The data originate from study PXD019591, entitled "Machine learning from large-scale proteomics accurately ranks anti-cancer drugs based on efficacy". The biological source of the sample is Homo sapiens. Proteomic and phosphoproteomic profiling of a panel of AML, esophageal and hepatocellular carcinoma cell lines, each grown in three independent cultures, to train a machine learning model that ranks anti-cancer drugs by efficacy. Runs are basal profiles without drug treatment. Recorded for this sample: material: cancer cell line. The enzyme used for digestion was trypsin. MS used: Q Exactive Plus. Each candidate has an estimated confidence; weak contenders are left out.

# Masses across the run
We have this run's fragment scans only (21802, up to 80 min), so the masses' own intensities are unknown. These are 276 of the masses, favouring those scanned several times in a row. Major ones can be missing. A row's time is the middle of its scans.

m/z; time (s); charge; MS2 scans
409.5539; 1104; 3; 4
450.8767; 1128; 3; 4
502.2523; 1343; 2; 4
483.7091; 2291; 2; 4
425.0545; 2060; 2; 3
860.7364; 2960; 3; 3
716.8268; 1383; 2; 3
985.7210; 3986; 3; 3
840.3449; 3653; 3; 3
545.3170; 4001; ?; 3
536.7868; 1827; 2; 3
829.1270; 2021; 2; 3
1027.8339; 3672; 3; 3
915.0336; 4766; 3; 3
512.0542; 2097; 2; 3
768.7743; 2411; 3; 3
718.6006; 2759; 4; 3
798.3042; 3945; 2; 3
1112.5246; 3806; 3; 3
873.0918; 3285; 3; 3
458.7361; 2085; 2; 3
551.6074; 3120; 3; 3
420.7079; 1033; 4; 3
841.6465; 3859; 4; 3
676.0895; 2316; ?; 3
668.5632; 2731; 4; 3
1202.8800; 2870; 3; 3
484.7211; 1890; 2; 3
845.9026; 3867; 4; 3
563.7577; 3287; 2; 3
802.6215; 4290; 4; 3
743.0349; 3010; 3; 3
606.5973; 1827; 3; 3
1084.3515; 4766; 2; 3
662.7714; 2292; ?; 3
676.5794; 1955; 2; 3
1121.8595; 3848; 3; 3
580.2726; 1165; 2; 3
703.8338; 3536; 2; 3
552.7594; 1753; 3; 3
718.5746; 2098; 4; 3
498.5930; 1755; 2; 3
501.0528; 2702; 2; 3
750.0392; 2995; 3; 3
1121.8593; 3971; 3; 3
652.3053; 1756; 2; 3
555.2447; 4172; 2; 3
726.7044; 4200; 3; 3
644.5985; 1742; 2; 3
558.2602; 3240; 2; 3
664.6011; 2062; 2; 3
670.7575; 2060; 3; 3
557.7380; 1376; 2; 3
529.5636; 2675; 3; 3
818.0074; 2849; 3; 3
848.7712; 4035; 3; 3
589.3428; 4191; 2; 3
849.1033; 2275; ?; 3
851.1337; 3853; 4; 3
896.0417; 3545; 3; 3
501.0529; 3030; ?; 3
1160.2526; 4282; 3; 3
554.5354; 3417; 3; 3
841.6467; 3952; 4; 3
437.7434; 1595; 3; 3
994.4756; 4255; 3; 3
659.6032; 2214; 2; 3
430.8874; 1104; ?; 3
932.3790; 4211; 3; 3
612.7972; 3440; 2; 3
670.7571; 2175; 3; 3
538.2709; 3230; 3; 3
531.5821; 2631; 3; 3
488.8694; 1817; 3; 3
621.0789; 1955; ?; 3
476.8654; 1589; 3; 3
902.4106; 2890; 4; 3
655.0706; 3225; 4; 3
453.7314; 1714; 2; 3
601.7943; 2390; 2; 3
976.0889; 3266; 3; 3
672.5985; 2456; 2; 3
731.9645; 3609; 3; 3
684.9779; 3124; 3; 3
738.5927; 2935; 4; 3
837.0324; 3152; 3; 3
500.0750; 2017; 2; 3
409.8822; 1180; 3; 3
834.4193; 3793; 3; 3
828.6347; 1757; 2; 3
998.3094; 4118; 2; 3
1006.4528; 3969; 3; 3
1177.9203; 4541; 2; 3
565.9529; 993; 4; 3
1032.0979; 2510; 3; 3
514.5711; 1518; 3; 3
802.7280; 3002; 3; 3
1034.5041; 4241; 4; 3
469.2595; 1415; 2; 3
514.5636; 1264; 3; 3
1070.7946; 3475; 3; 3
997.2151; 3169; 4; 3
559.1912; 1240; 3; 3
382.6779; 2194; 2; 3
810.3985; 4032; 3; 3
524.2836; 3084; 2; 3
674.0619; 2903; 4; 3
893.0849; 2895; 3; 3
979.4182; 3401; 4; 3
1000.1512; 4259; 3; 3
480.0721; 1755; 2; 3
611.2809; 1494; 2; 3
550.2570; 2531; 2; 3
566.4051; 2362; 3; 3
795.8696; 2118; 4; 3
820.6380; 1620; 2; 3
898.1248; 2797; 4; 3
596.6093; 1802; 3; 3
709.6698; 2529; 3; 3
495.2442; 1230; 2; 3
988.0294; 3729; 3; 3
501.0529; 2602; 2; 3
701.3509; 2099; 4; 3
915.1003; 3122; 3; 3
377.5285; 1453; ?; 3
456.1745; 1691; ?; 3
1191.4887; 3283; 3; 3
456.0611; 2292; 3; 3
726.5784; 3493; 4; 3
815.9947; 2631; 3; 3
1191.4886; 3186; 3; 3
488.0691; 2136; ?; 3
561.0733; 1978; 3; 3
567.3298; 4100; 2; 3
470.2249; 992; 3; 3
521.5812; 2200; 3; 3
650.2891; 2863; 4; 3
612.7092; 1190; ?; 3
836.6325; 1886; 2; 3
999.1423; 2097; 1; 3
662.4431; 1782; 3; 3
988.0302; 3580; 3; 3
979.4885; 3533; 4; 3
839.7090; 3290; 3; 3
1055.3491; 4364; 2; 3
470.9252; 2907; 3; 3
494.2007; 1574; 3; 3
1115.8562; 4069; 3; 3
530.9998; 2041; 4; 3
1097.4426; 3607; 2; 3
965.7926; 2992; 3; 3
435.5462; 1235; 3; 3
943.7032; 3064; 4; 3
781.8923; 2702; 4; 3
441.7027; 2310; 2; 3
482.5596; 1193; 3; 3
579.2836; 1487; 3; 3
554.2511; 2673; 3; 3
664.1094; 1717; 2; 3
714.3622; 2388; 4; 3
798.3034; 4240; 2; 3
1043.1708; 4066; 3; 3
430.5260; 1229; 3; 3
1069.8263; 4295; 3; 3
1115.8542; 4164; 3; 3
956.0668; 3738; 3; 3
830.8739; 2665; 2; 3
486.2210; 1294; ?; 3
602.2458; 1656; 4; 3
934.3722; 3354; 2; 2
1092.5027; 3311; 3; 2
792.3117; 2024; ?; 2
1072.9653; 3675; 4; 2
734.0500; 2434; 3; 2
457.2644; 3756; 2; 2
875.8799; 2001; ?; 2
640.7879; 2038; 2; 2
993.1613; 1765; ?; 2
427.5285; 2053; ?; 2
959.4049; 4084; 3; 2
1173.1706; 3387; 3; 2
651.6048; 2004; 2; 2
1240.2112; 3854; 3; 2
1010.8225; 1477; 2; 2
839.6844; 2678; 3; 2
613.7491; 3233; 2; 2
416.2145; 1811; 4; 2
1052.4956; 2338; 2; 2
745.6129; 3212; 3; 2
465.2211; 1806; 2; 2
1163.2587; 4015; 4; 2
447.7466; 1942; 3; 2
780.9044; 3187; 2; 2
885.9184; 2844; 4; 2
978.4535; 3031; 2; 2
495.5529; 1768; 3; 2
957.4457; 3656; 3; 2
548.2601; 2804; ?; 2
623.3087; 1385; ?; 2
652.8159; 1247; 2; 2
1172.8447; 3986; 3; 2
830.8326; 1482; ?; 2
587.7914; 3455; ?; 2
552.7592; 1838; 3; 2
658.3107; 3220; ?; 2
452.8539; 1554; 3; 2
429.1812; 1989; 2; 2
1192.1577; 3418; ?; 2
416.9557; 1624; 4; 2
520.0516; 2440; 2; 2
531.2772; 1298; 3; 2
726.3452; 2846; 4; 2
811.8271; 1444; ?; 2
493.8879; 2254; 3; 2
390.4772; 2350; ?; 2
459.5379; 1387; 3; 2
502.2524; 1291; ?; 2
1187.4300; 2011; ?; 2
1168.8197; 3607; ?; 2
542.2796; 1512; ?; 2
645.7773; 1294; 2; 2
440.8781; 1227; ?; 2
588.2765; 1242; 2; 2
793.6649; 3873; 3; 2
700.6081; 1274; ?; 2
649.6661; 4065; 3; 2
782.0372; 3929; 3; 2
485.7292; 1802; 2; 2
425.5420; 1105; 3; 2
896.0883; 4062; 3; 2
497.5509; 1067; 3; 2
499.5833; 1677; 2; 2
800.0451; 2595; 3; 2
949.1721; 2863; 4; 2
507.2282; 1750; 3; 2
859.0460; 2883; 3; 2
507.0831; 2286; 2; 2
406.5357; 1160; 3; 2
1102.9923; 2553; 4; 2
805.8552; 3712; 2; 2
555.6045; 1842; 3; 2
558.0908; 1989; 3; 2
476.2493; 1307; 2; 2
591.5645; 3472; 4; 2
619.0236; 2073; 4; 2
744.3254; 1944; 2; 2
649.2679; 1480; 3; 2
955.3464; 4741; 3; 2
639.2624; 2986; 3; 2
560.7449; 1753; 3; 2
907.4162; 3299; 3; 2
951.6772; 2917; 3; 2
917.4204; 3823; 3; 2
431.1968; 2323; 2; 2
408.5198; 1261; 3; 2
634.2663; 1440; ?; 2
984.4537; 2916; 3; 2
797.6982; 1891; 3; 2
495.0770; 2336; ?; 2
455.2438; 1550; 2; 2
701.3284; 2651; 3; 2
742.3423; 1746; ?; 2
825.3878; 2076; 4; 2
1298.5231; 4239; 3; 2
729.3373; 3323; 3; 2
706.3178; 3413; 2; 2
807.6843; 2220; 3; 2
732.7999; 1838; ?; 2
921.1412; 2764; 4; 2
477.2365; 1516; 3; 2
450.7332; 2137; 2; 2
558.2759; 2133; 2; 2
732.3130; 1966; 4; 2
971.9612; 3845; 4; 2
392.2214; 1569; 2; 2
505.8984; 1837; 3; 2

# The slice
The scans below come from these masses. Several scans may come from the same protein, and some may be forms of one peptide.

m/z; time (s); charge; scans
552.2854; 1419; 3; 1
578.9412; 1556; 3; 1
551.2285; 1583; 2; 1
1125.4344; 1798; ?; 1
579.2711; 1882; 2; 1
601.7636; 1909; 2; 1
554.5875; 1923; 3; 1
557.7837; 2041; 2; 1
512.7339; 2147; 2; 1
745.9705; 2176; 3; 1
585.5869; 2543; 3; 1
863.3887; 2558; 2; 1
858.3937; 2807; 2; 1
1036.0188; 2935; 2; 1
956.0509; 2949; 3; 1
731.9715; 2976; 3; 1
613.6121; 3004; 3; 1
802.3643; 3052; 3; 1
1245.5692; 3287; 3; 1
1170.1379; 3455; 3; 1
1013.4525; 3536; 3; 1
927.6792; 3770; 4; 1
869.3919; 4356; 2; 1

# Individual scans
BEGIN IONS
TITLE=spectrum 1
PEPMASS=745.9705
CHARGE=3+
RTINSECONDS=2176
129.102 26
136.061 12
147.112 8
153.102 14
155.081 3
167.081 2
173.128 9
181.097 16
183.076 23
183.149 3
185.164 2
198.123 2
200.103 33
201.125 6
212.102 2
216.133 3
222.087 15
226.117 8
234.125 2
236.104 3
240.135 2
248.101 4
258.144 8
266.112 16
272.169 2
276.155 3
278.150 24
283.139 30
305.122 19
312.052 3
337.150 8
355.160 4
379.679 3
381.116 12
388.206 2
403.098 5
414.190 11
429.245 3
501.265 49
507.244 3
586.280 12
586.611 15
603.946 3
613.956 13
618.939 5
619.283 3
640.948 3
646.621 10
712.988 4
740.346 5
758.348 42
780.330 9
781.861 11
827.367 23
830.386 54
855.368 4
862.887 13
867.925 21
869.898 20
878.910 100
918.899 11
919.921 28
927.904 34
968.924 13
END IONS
Top candidate: none found

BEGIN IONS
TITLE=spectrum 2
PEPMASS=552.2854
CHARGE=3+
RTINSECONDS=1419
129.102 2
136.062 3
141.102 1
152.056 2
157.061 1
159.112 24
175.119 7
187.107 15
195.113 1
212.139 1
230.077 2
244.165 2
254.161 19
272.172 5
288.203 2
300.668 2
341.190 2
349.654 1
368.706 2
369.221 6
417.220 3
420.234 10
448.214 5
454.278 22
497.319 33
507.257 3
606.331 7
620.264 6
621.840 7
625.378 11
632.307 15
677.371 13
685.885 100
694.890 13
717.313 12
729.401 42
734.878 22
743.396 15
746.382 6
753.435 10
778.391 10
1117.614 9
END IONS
Top candidate: VSPRPS[Phospho]PTQQPRPK
Est. probability: 0.90
Next best: VSPRPSPT[Phospho]QQPRPK 0.05
From: Isoform 2 of Transmembrane and immunoglobulin domain-containing protein 2 (TMIGD2, Q96BF3-2) (or a close relative)
Fragment assignments (best match): 244.165 is y2, 497.319 is y4, 625.378 is y5, 753.435 is y6, 734.878 is y12 2+, 778.391 is y13 2+, 187.107 is b2, 129.102 is y1-H2O, 368.706 is y6-NH3 2+, 1117.614 is y10-H3PO4, 685.885 is y12-H3PO4 2+, 729.401 is y13-H3PO4 2+, 606.331 is b6-H3PO4, 159.112 is a2, 254.161 is PR internal

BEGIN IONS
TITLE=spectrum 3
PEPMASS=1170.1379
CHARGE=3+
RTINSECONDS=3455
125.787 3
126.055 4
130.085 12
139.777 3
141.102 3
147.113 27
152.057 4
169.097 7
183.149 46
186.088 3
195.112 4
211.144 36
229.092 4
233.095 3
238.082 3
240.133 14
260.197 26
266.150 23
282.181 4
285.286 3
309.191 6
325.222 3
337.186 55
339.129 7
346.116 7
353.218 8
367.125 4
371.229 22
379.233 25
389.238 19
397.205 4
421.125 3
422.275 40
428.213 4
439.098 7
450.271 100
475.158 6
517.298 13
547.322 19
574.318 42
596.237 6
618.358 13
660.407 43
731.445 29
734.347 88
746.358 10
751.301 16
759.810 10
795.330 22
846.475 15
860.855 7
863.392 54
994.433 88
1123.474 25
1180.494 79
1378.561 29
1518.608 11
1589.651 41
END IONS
Top candidate: LPPAAPIADSENNNSTMAS[Phospho]AS[Phospho]EGEMEC[Carbamidomethyl]GQELK
Est. probability: 0.60
Next best: LPPAAPIADSENNNST[Phospho]MASAS[Phospho]EGEMEC[Carbamidomethyl]GQELK 0.15; LPPAAPIADSENNNS[Phospho]TMASAS[Phospho]EGEMEC[Carbamidomethyl]GQELK 0.10; LPPAAPIADS[Phospho]ENNNSTMASAS[Phospho]EGEMEC[Carbamidomethyl]GQELK 0.05
From: E3 ubiquitin-protein ligase RNF213 (RNF213, Q63HN8)
Fragment assignments (best match): 147.113 is y1, 260.197 is y2, 389.238 is y3, 517.298 is y4, 574.318 is y5, 734.347 is y6, 863.392 is y7, 994.433 is y8, 1123.474 is y9, 1180.494 is y10, 211.144 is b2, 379.233 is b4, 450.271 is b5, 547.322 is b6, 660.407 is b7, 731.445 is b8, 846.475 is b9, 130.085 is y1-NH3, 371.229 is y3-H2O, 1378.561 is y12-H3PO4, 183.149 is a2, 422.275 is a5, 141.102 is PA-CO internal, 169.097 is PA internal, 186.088 is GQ internal, 195.112 is PP internal, 229.092 is NN internal, 233.095 is TM internal, 240.133 is PAA internal, 266.150 is PPA internal, 282.181 is API internal, 337.186 is PPAA internal, 346.116 is C[Carbamidomethyl]GQ internal, 353.218 is AAPI internal, 397.205 is PIAD internal, 428.213 is GQEL internal, 475.158 is EC[Carbamidomethyl]GQ internal

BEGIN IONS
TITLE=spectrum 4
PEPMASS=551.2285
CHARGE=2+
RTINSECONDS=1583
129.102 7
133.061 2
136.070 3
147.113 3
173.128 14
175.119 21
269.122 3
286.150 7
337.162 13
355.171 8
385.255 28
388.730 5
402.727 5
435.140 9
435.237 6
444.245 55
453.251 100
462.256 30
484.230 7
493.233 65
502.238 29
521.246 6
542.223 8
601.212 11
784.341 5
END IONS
Top candidate: no confident match

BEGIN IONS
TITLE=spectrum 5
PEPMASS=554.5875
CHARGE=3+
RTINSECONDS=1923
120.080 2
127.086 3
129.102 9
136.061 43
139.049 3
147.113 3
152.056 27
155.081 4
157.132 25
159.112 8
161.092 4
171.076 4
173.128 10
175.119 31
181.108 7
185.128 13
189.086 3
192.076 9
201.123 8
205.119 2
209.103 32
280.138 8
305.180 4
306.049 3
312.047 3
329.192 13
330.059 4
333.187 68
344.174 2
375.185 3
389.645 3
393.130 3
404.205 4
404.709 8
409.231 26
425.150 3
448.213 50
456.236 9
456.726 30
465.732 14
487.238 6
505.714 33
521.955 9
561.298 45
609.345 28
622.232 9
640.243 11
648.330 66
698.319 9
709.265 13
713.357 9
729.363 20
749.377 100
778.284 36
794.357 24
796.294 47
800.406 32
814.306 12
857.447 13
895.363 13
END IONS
Top candidate: SRT[Phospho]ASGSSVTSLDGTR
Est. probability: 0.45
Next best: S[Phospho]RTASGSSVTSLDGTR 0.40; SRTAS[Phospho]GSSVTSLDGTR 0.15
From: Protein NDRG1 (NDRG1, Q92597)
Fragment assignments (best match): 175.119 is y1, 333.187 is y3, 448.213 is y4, 561.298 is y5, 648.330 is y6, 749.377 is y7, 425.150 is b3, 640.243 is b6, 814.306 is b8, 622.232 is b6-H2O, 709.265 is b7-H2O, 796.294 is b8-H2O, 895.363 is b9-H2O, 161.092 is TS-CO internal, 171.076 is TS-H2O internal, 173.128 is VT-CO internal, 189.086 is TS internal, 201.123 is VT internal, 375.185 is SSVT internal

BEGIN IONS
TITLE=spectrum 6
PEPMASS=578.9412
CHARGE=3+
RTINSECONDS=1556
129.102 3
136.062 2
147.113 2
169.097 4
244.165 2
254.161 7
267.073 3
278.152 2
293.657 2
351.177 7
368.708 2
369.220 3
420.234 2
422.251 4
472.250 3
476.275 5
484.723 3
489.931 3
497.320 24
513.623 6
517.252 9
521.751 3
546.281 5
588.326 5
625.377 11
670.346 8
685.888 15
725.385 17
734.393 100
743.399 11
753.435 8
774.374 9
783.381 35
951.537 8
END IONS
Relative to scan 2, the neutral mass is about 79.97 Da heavier. The peaks in common include that scan's y2, y4, y5 and y6. Moved by the same mass: that scan's b2 to 267.073.
Top candidate: VS[Phospho]PRPS[Phospho]PTQQPRPK
Est. probability: 0.99
From: Isoform 2 of Transmembrane and immunoglobulin domain-containing protein 2 (TMIGD2, Q96BF3-2) (or a close relative)
Fragment assignments: 147.113 is y1, 244.165 is y2, 497.320 is y4, 625.377 is y5, 753.435 is y6, 951.537 is y8, 476.275 is y8 2+, 267.073 is b2, 129.102 is y1-H2O, 368.708 is y6-NH3 2+, 685.888 is y12-H3PO4 2+, 169.097 is b2-H3PO4, 422.251 is b4-H3PO4, 546.281 is precursor-H3PO4 3+

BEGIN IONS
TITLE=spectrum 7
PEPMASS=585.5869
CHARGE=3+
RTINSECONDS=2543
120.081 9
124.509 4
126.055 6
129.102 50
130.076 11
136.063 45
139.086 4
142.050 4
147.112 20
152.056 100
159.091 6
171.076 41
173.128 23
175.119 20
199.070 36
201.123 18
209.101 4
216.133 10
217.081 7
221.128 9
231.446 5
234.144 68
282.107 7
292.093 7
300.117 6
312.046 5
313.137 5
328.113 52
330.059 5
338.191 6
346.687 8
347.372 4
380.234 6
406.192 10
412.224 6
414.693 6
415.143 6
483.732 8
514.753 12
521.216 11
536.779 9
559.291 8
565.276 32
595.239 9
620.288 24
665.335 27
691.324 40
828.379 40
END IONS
Top candidate: S[Phospho]EESLTSLHAVDGDSK
Est. probability: 0.98
From: Rho GTPase-activating protein 32 (ARHGAP32, A7KAX9)
Fragment assignments: 147.112 is y1, 234.144 is y2, 406.192 is y4, 521.216 is y5, 620.288 is y6, 691.324 is y7, 828.379 is y8, 414.693 is y8 2+, 514.753 is y10 2+, 565.276 is y11 2+, 665.335 is y13 2+, 129.102 is y1-H2O, 216.133 is y2-H2O, 199.070 is b2-H3PO4, 328.113 is b3-H3PO4, 415.143 is b4-H3PO4, 483.732 is b9-H3PO4 2+, 173.128 is SL-CO internal, 201.123 is SL internal, 209.101 is HA internal, 217.081 is ES internal

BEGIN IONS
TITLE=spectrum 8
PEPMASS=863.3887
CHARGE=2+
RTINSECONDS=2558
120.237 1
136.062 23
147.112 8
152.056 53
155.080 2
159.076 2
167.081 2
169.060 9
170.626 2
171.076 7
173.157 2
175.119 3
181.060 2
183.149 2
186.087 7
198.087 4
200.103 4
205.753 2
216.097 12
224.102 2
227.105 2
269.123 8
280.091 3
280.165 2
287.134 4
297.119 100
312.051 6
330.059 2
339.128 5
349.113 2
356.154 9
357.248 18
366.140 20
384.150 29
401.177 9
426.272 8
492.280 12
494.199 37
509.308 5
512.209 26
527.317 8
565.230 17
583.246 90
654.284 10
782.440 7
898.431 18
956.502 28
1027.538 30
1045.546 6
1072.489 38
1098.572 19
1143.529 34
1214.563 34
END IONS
Top candidate: [Gln->pyro-Glu]-QGQSQAASSSSVTS[Phospho]PIK
Est. probability: 0.95
From: Cyclin-T2 (CCNT2, O60583)
Fragment assignments: 147.112 is y1, 357.248 is y3, 898.431 is y8, 1072.489 is y10, 1143.529 is y11, 1214.563 is y12, 169.060 is b2, 297.119 is b3, 384.150 is b4, 512.209 is b5, 583.246 is b6, 654.284 is b7, 426.272 is y4-H3PO4, 527.317 is y5-H3PO4, 1045.546 is y11-H3PO4, 280.091 is b3-NH3, 366.140 is b4-H2O, 494.199 is b5-H2O, 565.230 is b6-H2O, 269.123 is a3, 356.154 is a4, 159.076 is AS internal, 186.087 is GQ internal, 198.087 is QS-H2O internal, 200.103 is QA internal, 216.097 is QS internal, 287.134 is SQA internal, 401.177 is GQSQ internal

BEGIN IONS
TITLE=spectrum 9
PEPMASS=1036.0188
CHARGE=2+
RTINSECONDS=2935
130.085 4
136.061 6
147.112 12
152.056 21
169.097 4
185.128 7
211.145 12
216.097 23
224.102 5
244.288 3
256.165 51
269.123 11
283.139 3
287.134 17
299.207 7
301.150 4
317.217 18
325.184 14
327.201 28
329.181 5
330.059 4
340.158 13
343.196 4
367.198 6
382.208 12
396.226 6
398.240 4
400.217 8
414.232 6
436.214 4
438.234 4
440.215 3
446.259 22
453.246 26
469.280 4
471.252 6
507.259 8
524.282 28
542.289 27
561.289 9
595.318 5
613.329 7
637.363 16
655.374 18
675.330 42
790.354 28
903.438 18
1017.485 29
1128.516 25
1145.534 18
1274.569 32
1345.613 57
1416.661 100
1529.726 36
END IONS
Top candidate: AALASQIAAEQNLDNDEGLK
Est. probability: 0.99
From: Programmed cell death 6-interacting protein (PDCD6IP, Q8WUM4)
Fragment assignments: 147.112 is y1, 317.217 is y3, 446.259 is y4, 561.289 is y5, 675.330 is y6, 790.354 is y7, 903.438 is y8, 1017.485 is y9, 1145.534 is y10, 1274.569 is y11, 1345.613 is y12, 1416.661 is y13, 1529.726 is y14, 256.165 is b3, 327.201 is b4, 414.232 is b5, 542.289 is b6, 655.374 is b7, 130.085 is y1-NH3, 299.207 is y3-H2O, 1128.516 is y10-NH3, 396.226 is b5-H2O, 524.282 is b6-H2O, 637.363 is b7-H2O, 185.128 is AL internal, 216.097 is SQ internal, 269.123 is ASQ-H2O internal, 287.134 is ASQ internal, 329.181 is SQI internal, 343.196 is ALAS internal, 400.217 is LASQ internal

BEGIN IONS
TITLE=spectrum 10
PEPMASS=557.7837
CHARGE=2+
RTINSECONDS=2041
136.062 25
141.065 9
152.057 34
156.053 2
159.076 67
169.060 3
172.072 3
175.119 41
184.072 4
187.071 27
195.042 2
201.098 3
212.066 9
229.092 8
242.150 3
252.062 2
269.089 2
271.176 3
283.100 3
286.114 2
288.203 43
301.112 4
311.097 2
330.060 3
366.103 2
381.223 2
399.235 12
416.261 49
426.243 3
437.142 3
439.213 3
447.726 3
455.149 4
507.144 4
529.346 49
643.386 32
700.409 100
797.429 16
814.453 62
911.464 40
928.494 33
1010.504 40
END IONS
Top candidate: DANNGNLQLR
Est. probability: 0.99
From: Lupus La protein (SSB, P05455)
Fragment assignments: 175.119 is y1, 288.203 is y2, 416.261 is y3, 529.346 is y4, 643.386 is y5, 700.409 is y6, 814.453 is y7, 928.494 is y8, 187.071 is b2, 301.112 is b3, 271.176 is y2-NH3, 399.235 is y3-NH3, 797.429 is y7-NH3, 911.464 is y8-NH3, 169.060 is b2-H2O, 283.100 is b3-H2O, 455.149 is b5-NH3, 159.076 is a2, 172.072 is NG internal, 201.098 is NN-CO internal, 229.092 is NN internal, 242.150 is LQ internal, 286.114 is NNG internal

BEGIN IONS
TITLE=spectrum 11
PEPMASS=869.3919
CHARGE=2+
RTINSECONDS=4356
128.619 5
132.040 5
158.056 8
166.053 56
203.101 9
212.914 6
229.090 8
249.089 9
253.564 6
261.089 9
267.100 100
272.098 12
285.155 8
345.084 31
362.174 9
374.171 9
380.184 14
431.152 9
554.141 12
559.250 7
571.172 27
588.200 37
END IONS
Top candidate: [Carbamyl]-NNSNDIVNAIMELTM[Oxidation]
Est. probability: 0.40
From: Nascent polypeptide-associated complex subunit alpha (NACA, Q13765), if the peptide is right
Fragment assignments: 166.053 is y1, 267.100 is y2, 380.184 is y3, 158.056 is b1, 272.098 is b2, 588.200 is b5, 203.101 is y2-CH4SO, 249.089 is y2-H2O, 362.174 is y3-H2O, 571.172 is b5-NH3, 261.089 is ME internal, 285.155 is VNA internal, 374.171 is IME internal, 431.152 is NSND internal

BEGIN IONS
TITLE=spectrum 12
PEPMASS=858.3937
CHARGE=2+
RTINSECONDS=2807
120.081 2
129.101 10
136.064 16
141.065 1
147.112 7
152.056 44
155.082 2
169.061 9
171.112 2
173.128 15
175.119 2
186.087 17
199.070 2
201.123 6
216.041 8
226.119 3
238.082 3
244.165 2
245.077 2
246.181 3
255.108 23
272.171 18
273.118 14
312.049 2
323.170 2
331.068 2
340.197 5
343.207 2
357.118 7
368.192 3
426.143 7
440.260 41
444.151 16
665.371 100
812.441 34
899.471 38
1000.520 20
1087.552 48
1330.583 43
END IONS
Top candidate: GQSIY[Phospho]STSFPQPAPR
Est. probability: 0.98
From: Isoform 2 of Transmembrane and immunoglobulin domain-containing protein 2 (TMIGD2, Q96BF3-2) (or a close relative)
Fragment assignments: 175.119 is y1, 272.171 is y2, 343.207 is y3, 440.260 is y4, 665.371 is y6, 812.441 is y7, 899.471 is y8, 1000.520 is y9, 1087.552 is y10, 1330.583 is y11, 186.087 is b2, 273.118 is b3, 169.061 is b2-NH3, 255.108 is b3-H2O, 368.192 is b4-H2O, 173.128 is SI-CO internal, 201.123 is SI internal, 226.119 is PQ internal, 323.170 is PQP internal, 331.068 is Y[Phospho]S internal, 357.118 is IY[Phospho] internal, 426.143 is SIY[Phospho]-H2O internal, 444.151 is SIY[Phospho] internal, 120.081 is imm(F), 216.041 is imm(Y(ph))

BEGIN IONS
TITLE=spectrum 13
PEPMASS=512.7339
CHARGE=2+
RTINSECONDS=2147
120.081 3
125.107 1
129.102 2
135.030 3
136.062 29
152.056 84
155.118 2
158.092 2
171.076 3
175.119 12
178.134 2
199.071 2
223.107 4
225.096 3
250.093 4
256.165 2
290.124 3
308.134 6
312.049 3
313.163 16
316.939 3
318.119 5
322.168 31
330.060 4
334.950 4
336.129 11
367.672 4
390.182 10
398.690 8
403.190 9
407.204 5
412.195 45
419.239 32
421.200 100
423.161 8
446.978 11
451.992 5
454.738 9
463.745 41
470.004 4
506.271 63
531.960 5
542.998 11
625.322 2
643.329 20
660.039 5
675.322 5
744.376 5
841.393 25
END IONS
Top candidate: LS[Phospho]THSPFR
Est. probability: 0.99
From: Protein 4.1 (EPB41, P11171)
Fragment assignments: 175.119 is y1, 419.239 is y3, 506.271 is y4, 643.329 is y5, 322.168 is y5 2+, 744.376 is y6, 158.092 is y1-NH3, 625.322 is y5-H2O, 313.163 is y5-H2O 2+, 407.204 is y7-H3PO4 2+, 463.745 is precursor-H3PO4 2+, 120.081 is imm(F)

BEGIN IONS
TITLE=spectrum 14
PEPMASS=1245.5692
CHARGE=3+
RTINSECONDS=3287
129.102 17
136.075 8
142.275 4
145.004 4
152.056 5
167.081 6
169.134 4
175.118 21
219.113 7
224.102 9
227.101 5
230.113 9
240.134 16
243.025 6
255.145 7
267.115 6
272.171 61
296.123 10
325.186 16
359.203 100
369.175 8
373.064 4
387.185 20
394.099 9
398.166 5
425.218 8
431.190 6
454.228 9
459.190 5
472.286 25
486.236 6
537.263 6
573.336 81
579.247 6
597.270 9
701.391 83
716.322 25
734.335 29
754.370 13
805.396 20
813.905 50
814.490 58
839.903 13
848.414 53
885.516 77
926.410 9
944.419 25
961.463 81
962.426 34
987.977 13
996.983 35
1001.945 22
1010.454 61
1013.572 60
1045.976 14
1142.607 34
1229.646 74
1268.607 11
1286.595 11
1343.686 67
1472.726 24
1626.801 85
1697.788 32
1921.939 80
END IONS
Top candidate: EKEPSYPMPVQETQAPES[Phospho]PGENSEQALQTLSPR
Est. probability: 0.99
From: Mitochondrial antiviral-signaling protein (MAVS, Q7Z434)
Fragment assignments: 175.118 is y1, 272.171 is y2, 359.203 is y3, 472.286 is y4, 573.336 is y5, 701.391 is y6, 885.516 is y8, 1013.572 is y9, 1142.607 is y10, 1229.646 is y11, 1343.686 is y12, 1472.726 is y13, 1626.801 is y15, 813.905 is y15 2+, 1010.454 is y18 2+, 1045.976 is y19 2+, 387.185 is b3, 734.335 is b6, 962.426 is b8, 1286.595 is b11, 255.145 is y2-NH3, 805.396 is y15-NH3 2+, 848.414 is y16-H3PO4 2+, 1921.939 is y18-H3PO4, 961.463 is y18-H3PO4 2+, 1001.945 is y18-NH3 2+, 996.983 is y19-H3PO4 2+, 240.134 is b2-H2O, 369.175 is b3-H2O, 716.322 is b6-H2O, 944.419 is b8-H2O, 1268.607 is b11-H2O, 1697.788 is b15-H2O, 227.101 is EP internal, 230.113 is TQ internal, 325.186 is PVQ internal, 394.099 is PES[Phospho] internal, 398.166 is PGEN internal, 425.218 is PMPV internal, 454.228 is PVQE internal, 136.075 is imm(Y)

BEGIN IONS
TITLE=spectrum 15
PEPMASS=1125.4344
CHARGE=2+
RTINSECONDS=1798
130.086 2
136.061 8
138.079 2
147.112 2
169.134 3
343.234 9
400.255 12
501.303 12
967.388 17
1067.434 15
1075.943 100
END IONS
Top candidate: FAS[Phospho]DDEHDEHDENGATGPVK
Est. probability: 0.85
Next best: FASDDEHDEHDENGAT[Phospho]GPVK 0.05
From: Lupus La protein (SSB, P05455)
Fragment assignments (best match): 147.112 is y1, 343.234 is y3, 400.255 is y4, 501.303 is y5, 130.086 is y1-NH3, 967.388 is y18-H3PO4 2+

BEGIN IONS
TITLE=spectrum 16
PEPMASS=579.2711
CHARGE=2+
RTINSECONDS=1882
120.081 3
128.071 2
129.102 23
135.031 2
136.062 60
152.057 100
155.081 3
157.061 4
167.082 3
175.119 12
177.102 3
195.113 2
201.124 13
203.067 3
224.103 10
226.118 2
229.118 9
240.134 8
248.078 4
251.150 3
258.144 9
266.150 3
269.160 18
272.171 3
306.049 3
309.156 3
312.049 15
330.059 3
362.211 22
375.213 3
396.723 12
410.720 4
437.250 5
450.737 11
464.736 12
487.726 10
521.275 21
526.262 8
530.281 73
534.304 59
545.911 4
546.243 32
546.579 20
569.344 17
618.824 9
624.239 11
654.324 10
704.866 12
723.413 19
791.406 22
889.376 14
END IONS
Top candidate: KES[Phospho]AQPPAHL
Est. probability: 0.99
From: Copper chaperone for superoxide dismutase (CCS, O14618)
Fragment assignments: 269.160 is y2, 437.250 is y4, 534.304 is y5, 258.144 is b2, 624.239 is b5, 889.376 is b8, 251.150 is y2-H2O, 240.134 is b2-H2O, 526.262 is b5-H3PO4, 791.406 is b8-H3PO4, 464.736 is b9-H3PO4 2+, 530.281 is precursor-H3PO4 2+, 266.150 is PPA internal

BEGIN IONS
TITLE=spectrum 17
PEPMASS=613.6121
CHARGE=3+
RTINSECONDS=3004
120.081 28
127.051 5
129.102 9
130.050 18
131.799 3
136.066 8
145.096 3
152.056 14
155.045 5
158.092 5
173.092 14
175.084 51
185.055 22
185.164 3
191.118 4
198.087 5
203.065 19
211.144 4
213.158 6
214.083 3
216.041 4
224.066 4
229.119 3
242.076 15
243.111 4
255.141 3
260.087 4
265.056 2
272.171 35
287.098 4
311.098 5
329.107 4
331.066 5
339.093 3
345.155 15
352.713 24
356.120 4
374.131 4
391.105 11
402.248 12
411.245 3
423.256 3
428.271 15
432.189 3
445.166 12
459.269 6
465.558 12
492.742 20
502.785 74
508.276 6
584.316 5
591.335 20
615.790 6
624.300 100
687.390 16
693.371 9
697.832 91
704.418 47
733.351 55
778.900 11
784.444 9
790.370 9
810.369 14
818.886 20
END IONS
Top candidate: DSGNAFY[Phospho]SNVLYRPR
Est. probability: 0.99
From: Isoform 2 of Transmembrane and immunoglobulin domain-containing protein 2 (TMIGD2, Q96BF3-2)
Fragment assignments: 272.171 is y2, 428.271 is y3, 591.335 is y4, 704.418 is y5, 352.713 is y5 2+, 402.248 is y6 2+, 459.269 is y7 2+, 502.785 is y8 2+, 624.300 is y9 2+, 697.832 is y10 2+, 733.351 is y11 2+, 790.370 is y12 2+, 818.886 is y13 2+, 203.065 is b2, 260.087 is b3, 374.131 is b4, 445.166 is b5, 158.092 is y1-NH3, 255.141 is y2-NH3, 411.245 is y3-NH3, 687.390 is y5-NH3, 615.790 is y9-NH3 2+, 810.369 is y13-NH3 2+, 185.055 is b2-H2O, 242.076 is b3-H2O, 356.120 is b4-H2O, 185.164 is VL-CO internal, 213.158 is VL internal, 243.111 is GNA internal, 331.066 is Y[Phospho]S internal, 391.105 is FY[Phospho] internal, 120.081 is imm(F), 216.041 is imm(Y(ph))

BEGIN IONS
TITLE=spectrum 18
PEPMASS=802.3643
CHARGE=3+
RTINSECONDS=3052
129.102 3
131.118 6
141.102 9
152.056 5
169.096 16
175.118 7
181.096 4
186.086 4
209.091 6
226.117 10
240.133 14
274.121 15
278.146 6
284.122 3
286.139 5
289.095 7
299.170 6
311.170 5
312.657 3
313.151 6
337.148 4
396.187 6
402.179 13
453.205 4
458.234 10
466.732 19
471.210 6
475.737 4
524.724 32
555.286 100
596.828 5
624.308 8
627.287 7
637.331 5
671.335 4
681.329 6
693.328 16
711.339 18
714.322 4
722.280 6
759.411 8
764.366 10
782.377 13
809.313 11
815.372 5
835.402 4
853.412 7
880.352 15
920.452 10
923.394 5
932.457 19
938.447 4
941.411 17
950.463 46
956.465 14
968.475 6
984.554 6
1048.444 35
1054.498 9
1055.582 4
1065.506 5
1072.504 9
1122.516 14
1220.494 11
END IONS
Top candidate: LC[Carbamidomethyl]QPQSTGSLLGDPAASS[Phospho]PPGER
Est. probability: 0.99
From: RNA polymerase II elongation factor ELL (ELL, P55199)
Fragment assignments: 175.118 is y1, 181.096 is y3 2+, 458.234 is y4, 555.286 is y5, 278.146 is y5 2+, 722.280 is y6, 809.313 is y7, 880.352 is y8, 1048.444 is y10, 524.724 is y10 2+, 1220.494 is y12, 274.121 is b2, 402.179 is b3, 627.287 is b5, 714.322 is b6, 815.372 is b7, 1072.504 is b10, 624.308 is y6-H3PO4, 312.657 is y6-H3PO4 2+, 711.339 is y7-H3PO4, 782.377 is y8-H3PO4, 853.412 is y9-H3PO4, 950.463 is y10-H3PO4, 475.737 is y10-H3PO4 2+, 1122.516 is y12-H3PO4, 941.411 is b9-H2O, 1054.498 is b10-H2O, 141.102 is PA-CO internal, 169.096 is PA internal, 226.117 is QP internal, 240.133 is PAA internal, 284.122 is DPA internal, 286.139 is LGD internal, 289.095 is C[Carbamidomethyl]Q internal, 313.151 is PQS internal

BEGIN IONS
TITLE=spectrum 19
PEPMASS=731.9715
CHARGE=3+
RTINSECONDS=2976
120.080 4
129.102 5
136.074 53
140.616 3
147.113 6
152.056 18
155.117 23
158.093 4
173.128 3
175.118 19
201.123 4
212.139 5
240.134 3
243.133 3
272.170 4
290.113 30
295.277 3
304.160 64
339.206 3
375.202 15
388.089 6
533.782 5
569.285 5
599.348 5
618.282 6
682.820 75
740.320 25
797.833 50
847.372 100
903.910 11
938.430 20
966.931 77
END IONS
Top candidate: YGS[Phospho]IVDDERLSAEEMDER
Est. probability: 0.99
From: Ras GTPase-activating-like protein IQGAP2 (IQGAP2, Q13576)
Fragment assignments: 175.118 is y1, 304.160 is y2, 618.282 is y10 2+, 740.320 is y12 2+, 797.833 is y13 2+, 847.372 is y14 2+, 903.910 is y15 2+, 388.089 is b3, 158.093 is y1-NH3, 966.931 is y17-H3PO4 2+, 290.113 is b3-H3PO4, 173.128 is LS-CO internal, 201.123 is LS internal, 136.074 is imm(Y)

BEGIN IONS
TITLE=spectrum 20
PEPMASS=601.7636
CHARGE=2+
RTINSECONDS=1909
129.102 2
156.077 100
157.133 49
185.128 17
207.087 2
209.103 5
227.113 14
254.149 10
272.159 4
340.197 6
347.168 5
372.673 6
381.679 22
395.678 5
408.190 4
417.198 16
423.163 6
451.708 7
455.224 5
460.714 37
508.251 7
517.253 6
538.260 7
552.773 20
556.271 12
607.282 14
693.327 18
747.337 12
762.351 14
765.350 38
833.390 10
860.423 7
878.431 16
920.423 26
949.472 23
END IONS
Top candidate: ALSAS[Phospho]HTDLAH
Est. probability: 0.99
From: Isoform J of Kinesin light chain 1 (KLC1, Q07866-4) (or a close relative)
Fragment assignments: 156.077 is y1, 227.113 is y2, 340.197 is y3, 455.224 is y4, 556.271 is y5, 693.327 is y6, 347.168 is y6 2+, 185.128 is b2, 272.159 is b3, 209.103 is y2-H2O, 538.260 is y5-H2O, 762.351 is y7-H3PO4, 381.679 is y7-H3PO4 2+, 833.390 is y8-H3PO4, 417.198 is y8-H3PO4 2+, 920.423 is y9-H3PO4, 460.714 is y9-H3PO4 2+, 517.253 is y10-H3PO4 2+, 254.149 is b3-H2O, 765.350 is b8-H3PO4, 423.163 is b8-H2O 2+, 878.431 is b9-H3PO4, 949.472 is b10-H3PO4, 157.133 is a2, 552.773 is precursor-H3PO4 2+

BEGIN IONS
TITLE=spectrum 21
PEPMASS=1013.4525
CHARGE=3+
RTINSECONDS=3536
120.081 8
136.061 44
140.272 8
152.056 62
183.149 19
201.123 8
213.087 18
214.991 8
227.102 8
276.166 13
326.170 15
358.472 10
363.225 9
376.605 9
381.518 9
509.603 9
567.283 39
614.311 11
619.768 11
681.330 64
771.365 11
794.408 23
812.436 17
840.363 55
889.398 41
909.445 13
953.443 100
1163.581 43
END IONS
Top candidate: SFHGPENAIPIPDLSEGNSS[Phospho]DINYQTR
Est. probability: 0.35
Next best: SFHGPENAIPIPDLS[Phospho]EGNSSDINYQTR 0.30; SFHGPENAIPIPDLSEGNS[Phospho]SDINYQTR 0.25
From: Tyrosine-protein phosphatase non-receptor type 12 (PTPN12, Q05209)
Fragment assignments (best match): 276.166 is y2, 567.283 is y4, 681.330 is y5, 794.408 is y6, 909.445 is y7, 840.363 is b8, 953.443 is b9, 1163.581 is b11, 889.398 is y16-H3PO4 2+, 201.123 is LS internal, 213.087 is PD internal, 227.102 is PE internal, 326.170 is IPD internal, 120.081 is imm(F)

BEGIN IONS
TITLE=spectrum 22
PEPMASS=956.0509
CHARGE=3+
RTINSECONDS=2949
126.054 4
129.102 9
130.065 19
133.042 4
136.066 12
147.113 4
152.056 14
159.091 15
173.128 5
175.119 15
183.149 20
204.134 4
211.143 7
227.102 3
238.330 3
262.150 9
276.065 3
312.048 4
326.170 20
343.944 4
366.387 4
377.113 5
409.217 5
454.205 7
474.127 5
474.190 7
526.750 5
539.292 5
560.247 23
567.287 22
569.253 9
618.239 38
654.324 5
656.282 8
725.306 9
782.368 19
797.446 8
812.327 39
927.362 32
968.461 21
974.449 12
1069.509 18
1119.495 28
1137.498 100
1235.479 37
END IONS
Top candidate: TQSHISQWTADC[Carbamidomethyl]SEPLDSS[Phospho]C[Carbamidomethyl]SFSR
Est. probability: 0.90
Next best: TQSHISQWTADC[Carbamidomethyl]SEPLDS[Phospho]SC[Carbamidomethyl]SFSR 0.05
From: CBP80/20-dependent translation initiation factor (CTIF, O43310)
Fragment assignments (best match): 175.119 is y1, 262.150 is y2, 409.217 is y3, 656.282 is y5, 1235.479 is y10, 618.239 is y10 2+, 454.205 is b4, 567.287 is b5, 654.324 is b6, 782.368 is b7, 968.461 is b8, 1069.509 is b9, 725.306 is y6-H3PO4, 812.327 is y7-H3PO4, 927.362 is y8-H3PO4, 1137.498 is y10-H3PO4, 569.253 is y10-H3PO4 2+, 526.750 is b9-NH3 2+, 539.292 is a5, 183.149 is PL-CO internal, 211.143 is PL internal, 227.102 is EP internal, 276.065 is DC[Carbamidomethyl] internal, 326.170 is PLD internal, 377.113 is C[Carbamidomethyl]SE internal, 133.042 is imm(C(cam)), 159.091 is imm(W)

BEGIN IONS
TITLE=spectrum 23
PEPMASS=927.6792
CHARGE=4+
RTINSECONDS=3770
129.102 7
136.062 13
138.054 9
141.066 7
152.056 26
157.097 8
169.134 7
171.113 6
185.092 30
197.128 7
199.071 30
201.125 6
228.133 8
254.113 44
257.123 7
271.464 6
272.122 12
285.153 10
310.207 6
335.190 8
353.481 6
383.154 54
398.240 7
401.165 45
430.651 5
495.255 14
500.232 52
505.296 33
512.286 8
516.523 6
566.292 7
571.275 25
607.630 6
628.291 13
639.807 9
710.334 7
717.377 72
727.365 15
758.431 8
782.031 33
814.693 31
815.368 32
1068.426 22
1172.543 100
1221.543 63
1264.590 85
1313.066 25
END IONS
Top candidate: [Acetyl]-AASEVAGVVANAPSPPESSS[Phospho]LC[Carbamidomethyl]ASKSDEGLPDGLSTK
Est. probability: 0.20
Next best: [Acetyl]-AASEVAGVVANAPSPPESSSLC[Carbamidomethyl]ASKS[Phospho]DEGLPDGLSTK 0.20; [Acetyl]-AASEVAGVVANAPSPPES[Phospho]SSLC[Carbamidomethyl]ASKSDEGLPDGLSTK 0.15; [Acetyl]-AASEVAGVVANAPSPPESS[Phospho]SLC[Carbamidomethyl]ASKSDEGLPDGLSTK 0.15
From: RING finger protein 214 (RNF214, Q8ND24), if the peptide is right
Fragment assignments (best match): 335.190 is y3, 505.296 is y5, 717.377 is y7, 1221.543 is y23 2+, 814.693 is y23 3+, 185.092 is b2, 272.122 is b3, 401.165 is b4, 500.232 is b5, 571.275 is b6, 628.291 is b7, 727.365 is b8, 129.102 is y1-H2O, 1172.543 is y23-H3PO4 2+, 1264.590 is y25-H3PO4 2+, 254.113 is b3-H2O, 383.154 is b4-H2O, 157.097 is a2, 171.113 is VA internal, 228.133 is VAG internal, 257.123 is ANA internal, 285.153 is VAN internal

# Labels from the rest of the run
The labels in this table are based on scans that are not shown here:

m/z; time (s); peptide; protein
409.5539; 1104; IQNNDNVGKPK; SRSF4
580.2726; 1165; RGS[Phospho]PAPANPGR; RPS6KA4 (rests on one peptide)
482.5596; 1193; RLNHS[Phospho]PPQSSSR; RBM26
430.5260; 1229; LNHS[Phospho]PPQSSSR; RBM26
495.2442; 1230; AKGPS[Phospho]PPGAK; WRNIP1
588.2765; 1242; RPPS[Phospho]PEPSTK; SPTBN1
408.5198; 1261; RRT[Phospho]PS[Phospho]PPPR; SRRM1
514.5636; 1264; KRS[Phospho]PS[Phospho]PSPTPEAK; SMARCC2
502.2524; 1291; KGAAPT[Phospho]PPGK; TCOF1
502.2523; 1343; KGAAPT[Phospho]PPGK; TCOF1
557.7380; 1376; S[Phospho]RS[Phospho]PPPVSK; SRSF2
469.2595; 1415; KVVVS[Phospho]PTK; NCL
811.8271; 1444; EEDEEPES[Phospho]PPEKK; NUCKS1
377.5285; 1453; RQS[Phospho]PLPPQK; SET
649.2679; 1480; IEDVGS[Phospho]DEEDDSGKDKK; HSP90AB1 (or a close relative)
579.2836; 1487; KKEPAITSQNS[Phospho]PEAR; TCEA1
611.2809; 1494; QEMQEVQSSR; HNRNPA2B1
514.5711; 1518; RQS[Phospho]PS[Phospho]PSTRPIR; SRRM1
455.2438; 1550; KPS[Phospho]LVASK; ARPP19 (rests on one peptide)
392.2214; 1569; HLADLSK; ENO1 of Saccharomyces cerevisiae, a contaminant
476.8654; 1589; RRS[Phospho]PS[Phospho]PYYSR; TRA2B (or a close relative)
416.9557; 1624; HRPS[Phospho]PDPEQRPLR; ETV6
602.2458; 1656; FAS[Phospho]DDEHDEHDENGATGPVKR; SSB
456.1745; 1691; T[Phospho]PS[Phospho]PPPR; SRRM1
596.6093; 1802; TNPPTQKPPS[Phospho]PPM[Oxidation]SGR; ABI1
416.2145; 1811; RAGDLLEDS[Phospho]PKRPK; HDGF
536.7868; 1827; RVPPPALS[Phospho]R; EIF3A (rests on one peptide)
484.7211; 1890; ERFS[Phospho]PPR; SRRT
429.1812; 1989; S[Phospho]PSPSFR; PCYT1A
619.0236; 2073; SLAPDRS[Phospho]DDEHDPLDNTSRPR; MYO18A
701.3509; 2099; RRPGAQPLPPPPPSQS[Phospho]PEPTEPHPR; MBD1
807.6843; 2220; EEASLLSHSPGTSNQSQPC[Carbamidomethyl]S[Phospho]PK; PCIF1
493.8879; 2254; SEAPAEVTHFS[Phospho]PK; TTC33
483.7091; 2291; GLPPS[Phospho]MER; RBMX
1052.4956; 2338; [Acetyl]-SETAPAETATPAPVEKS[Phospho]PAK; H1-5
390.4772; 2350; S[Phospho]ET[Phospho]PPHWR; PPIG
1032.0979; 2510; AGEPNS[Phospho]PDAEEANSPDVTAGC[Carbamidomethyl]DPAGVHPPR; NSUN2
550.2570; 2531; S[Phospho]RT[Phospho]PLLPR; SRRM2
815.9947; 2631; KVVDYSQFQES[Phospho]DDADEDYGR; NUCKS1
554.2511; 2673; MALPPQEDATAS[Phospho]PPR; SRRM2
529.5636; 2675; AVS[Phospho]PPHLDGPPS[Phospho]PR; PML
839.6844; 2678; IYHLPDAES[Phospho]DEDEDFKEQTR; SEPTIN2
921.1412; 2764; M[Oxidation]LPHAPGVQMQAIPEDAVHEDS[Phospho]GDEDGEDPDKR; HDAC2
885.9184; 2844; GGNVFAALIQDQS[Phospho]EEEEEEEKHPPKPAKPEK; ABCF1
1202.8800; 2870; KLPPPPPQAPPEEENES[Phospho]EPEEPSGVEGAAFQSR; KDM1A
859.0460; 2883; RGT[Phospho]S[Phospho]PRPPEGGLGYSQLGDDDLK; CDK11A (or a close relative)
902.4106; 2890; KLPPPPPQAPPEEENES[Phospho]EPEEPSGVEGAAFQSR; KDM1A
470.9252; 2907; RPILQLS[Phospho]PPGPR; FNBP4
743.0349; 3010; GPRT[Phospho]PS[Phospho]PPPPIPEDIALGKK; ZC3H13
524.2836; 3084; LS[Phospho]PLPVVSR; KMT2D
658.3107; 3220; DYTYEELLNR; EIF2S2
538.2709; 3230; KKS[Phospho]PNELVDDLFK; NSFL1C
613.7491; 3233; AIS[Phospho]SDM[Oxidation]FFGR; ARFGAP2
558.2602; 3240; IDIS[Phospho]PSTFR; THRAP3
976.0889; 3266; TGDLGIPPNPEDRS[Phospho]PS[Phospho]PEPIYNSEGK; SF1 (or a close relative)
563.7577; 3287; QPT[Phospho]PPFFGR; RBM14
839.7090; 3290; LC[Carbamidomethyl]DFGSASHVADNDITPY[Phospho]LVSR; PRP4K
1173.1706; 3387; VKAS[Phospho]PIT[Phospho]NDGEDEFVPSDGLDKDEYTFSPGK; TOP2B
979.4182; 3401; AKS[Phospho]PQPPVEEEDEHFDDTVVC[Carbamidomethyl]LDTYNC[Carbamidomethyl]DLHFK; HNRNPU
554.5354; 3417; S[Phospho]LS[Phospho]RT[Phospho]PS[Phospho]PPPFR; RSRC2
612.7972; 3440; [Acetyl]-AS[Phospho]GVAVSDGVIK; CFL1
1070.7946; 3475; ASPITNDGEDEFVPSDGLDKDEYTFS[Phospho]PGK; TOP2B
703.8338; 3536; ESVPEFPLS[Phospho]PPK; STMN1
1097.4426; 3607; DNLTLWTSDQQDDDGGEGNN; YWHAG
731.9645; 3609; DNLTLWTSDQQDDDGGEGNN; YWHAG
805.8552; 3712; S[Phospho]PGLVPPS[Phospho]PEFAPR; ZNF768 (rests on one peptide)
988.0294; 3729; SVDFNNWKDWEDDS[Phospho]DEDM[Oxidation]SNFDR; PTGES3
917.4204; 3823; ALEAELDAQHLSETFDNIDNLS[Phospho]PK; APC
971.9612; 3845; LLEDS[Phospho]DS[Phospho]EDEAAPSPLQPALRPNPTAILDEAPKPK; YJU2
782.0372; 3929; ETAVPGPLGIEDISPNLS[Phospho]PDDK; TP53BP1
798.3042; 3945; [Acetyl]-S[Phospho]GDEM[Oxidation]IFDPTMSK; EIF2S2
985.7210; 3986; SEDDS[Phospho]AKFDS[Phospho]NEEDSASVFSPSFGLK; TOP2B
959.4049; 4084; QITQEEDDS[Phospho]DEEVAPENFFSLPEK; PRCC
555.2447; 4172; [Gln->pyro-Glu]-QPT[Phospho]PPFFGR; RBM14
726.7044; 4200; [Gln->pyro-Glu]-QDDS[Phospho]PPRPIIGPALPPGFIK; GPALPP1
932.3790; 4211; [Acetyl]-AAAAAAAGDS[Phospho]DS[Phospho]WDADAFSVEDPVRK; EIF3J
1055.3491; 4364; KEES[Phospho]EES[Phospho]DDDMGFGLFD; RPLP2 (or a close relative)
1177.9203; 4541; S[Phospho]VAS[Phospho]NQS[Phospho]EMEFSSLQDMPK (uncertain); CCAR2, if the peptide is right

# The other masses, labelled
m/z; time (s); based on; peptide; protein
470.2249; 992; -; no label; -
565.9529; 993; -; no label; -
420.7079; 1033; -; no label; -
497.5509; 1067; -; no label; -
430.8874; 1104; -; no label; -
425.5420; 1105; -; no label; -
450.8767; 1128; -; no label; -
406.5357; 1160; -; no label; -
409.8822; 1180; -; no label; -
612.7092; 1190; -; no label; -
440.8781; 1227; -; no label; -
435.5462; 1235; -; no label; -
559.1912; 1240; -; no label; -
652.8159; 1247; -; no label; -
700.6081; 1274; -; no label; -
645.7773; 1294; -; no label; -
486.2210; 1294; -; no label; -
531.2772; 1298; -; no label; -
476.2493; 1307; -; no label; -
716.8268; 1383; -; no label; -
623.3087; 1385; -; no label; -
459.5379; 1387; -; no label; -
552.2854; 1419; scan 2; VSPRPS[Phospho]PTQQPRPK (site uncertain); TMIGD2 (or a close relative)
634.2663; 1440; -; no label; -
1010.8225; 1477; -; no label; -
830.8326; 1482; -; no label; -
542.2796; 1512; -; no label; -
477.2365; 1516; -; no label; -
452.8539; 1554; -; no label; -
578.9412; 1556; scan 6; VS[Phospho]PRPS[Phospho]PTQQPRPK; TMIGD2 (or a close relative)
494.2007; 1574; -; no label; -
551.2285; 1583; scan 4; no label; -
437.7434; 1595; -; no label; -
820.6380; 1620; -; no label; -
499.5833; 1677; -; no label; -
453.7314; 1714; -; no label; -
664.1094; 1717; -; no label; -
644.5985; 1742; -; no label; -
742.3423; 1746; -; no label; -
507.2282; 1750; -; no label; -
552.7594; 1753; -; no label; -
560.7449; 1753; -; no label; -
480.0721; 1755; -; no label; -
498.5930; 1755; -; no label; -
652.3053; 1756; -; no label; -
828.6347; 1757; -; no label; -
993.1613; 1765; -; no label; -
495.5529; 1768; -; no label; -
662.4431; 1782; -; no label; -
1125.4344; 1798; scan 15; FAS[Phospho]DDEHDEHDENGATGPVK (site uncertain); SSB
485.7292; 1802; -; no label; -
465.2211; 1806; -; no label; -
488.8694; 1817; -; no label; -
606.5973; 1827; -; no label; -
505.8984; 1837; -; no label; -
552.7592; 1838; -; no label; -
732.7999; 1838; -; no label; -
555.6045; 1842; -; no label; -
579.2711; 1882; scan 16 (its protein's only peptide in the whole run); KES[Phospho]AQPPAHL; CCS (rests on one peptide)
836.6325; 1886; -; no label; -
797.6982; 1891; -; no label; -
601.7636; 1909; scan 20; ALSAS[Phospho]HTDLAH; KLC1 (or a close relative)
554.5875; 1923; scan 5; SRT[Phospho]ASGSSVTSLDGTR (site uncertain); NDRG1
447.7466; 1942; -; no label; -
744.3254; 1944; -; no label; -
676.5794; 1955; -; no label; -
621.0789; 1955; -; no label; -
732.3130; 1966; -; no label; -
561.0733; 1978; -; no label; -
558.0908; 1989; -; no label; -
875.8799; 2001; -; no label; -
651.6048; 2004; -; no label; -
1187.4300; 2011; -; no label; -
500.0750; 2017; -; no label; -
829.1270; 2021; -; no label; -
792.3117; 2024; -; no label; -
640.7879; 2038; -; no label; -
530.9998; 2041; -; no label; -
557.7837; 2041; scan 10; DANNGNLQLR; SSB
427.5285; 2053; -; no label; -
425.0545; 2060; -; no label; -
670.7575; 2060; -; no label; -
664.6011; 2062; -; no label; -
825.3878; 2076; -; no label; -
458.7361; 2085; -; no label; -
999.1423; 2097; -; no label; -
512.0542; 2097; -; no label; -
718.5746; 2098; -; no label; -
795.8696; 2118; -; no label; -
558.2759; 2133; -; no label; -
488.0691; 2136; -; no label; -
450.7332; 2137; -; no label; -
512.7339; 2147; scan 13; LS[Phospho]THSPFR; EPB41
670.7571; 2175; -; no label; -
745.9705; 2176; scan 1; no label; -
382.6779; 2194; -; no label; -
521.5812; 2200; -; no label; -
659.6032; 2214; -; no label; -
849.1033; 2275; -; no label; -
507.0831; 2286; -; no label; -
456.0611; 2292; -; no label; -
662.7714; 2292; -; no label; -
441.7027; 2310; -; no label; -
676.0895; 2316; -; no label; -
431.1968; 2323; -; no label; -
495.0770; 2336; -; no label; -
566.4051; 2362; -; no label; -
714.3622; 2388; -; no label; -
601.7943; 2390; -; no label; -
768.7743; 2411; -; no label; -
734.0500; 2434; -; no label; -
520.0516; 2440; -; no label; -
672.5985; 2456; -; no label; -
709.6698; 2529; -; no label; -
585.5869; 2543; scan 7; S[Phospho]EESLTSLHAVDGDSK; ARHGAP32
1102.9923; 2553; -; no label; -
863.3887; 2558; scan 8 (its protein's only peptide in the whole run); [Gln->pyro-Glu]-QGQSQAASSSSVTS[Phospho]PIK; CCNT2 (rests on one peptide)
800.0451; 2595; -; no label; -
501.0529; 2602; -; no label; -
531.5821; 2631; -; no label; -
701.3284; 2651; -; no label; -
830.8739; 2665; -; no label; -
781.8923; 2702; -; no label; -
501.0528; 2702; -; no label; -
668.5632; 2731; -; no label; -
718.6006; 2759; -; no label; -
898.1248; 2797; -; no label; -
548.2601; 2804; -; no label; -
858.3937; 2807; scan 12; GQSIY[Phospho]STSFPQPAPR; TMIGD2 (or a close relative)
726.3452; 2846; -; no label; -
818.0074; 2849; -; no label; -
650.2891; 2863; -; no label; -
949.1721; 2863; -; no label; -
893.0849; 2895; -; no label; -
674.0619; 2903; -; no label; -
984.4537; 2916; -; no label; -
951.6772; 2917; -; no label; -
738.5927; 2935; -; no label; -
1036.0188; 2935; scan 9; AALASQIAAEQNLDNDEGLK; PDCD6IP
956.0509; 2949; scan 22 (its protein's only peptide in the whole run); TQSHISQWTADC[Carbamidomethyl]SEPLDSS[Phospho]C[Carbamidomethyl]SFSR (site uncertain); CTIF (rests on one peptide)
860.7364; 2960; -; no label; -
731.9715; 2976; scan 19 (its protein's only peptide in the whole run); YGS[Phospho]IVDDERLSAEEMDER; IQGAP2 (rests on one peptide)
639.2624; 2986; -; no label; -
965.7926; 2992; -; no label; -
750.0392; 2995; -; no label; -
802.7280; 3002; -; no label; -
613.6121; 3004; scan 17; DSGNAFY[Phospho]SNVLYRPR; TMIGD2
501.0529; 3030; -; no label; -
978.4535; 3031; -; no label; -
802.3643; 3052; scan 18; LC[Carbamidomethyl]QPQSTGSLLGDPAASS[Phospho]PPGER; ELL
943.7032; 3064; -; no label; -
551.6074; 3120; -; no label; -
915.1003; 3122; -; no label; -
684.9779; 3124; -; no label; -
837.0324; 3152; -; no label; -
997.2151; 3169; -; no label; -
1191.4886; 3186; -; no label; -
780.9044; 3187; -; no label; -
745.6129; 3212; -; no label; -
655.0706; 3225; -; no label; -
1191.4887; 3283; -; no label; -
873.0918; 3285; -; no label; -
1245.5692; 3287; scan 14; EKEPSYPMPVQETQAPES[Phospho]PGENSEQALQTLSPR; MAVS
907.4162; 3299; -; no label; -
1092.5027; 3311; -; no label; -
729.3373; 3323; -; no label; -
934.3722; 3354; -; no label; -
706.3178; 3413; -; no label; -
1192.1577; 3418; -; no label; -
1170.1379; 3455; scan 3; LPPAAPIADSENNNSTMAS[Phospho]AS[Phospho]EGEMEC[Carbamidomethyl]GQELK (site uncertain); RNF213
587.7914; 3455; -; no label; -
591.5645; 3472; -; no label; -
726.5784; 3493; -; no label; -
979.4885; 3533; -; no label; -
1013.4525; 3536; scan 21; SFHGPENAIPIPDLSEGNSS[Phospho]DINYQTR (site uncertain); PTPN12
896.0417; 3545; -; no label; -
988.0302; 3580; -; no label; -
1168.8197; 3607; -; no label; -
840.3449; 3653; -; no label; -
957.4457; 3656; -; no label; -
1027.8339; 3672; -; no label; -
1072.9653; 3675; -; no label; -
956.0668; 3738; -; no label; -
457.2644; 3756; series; probably an ethoxylated polymer, one of a series 44.026 Da apart in neutral mass; -
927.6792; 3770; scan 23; [Acetyl]-AASEVAGVVANAPSPPESSS[Phospho]LC[Carbamidomethyl]ASKSDEGLPDGLSTK (only a guess); RNF214, if the peptide is right
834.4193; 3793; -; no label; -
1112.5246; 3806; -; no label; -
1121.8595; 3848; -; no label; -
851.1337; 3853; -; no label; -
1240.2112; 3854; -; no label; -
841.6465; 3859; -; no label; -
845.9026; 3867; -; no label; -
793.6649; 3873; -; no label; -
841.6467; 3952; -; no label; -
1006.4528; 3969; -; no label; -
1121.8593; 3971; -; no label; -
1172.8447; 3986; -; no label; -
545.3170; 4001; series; probably an ethoxylated polymer, one of a series 44.026 Da apart in neutral mass; -
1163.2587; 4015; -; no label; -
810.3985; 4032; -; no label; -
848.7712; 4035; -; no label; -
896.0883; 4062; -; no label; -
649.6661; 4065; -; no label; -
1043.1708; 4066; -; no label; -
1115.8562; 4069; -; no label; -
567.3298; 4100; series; probably an ethoxylated polymer, one of a series 44.026 Da apart in neutral mass; -
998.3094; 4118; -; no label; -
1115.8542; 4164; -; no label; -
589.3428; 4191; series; probably an ethoxylated polymer, one of a series 44.026 Da apart in neutral mass; -
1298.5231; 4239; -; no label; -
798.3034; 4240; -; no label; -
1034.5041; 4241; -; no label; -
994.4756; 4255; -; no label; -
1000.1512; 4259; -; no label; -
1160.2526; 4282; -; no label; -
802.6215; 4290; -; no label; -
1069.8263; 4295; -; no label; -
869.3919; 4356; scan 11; [Carbamyl]-NNSNDIVNAIMELTM[Oxidation] (only a guess); NACA, if the peptide is right
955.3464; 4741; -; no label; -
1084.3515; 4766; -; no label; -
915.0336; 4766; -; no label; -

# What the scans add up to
- Scans 2, 6, 12 and 17: 3 peptides of Isoform 2 of Transmembrane and immunoglobulin domain-containing protein 2 (TMIGD2, Q96BF3-2). These scans cover residues 182-196, 214-228 and 257-270 of its 278 residues. 2 of the peptides could also come from a close relative.
- Scans 10 and 15: 2 peptides of Lupus La protein (SSB, P05455). These scans cover residues 288-297 and 364-383 of its 408 residues.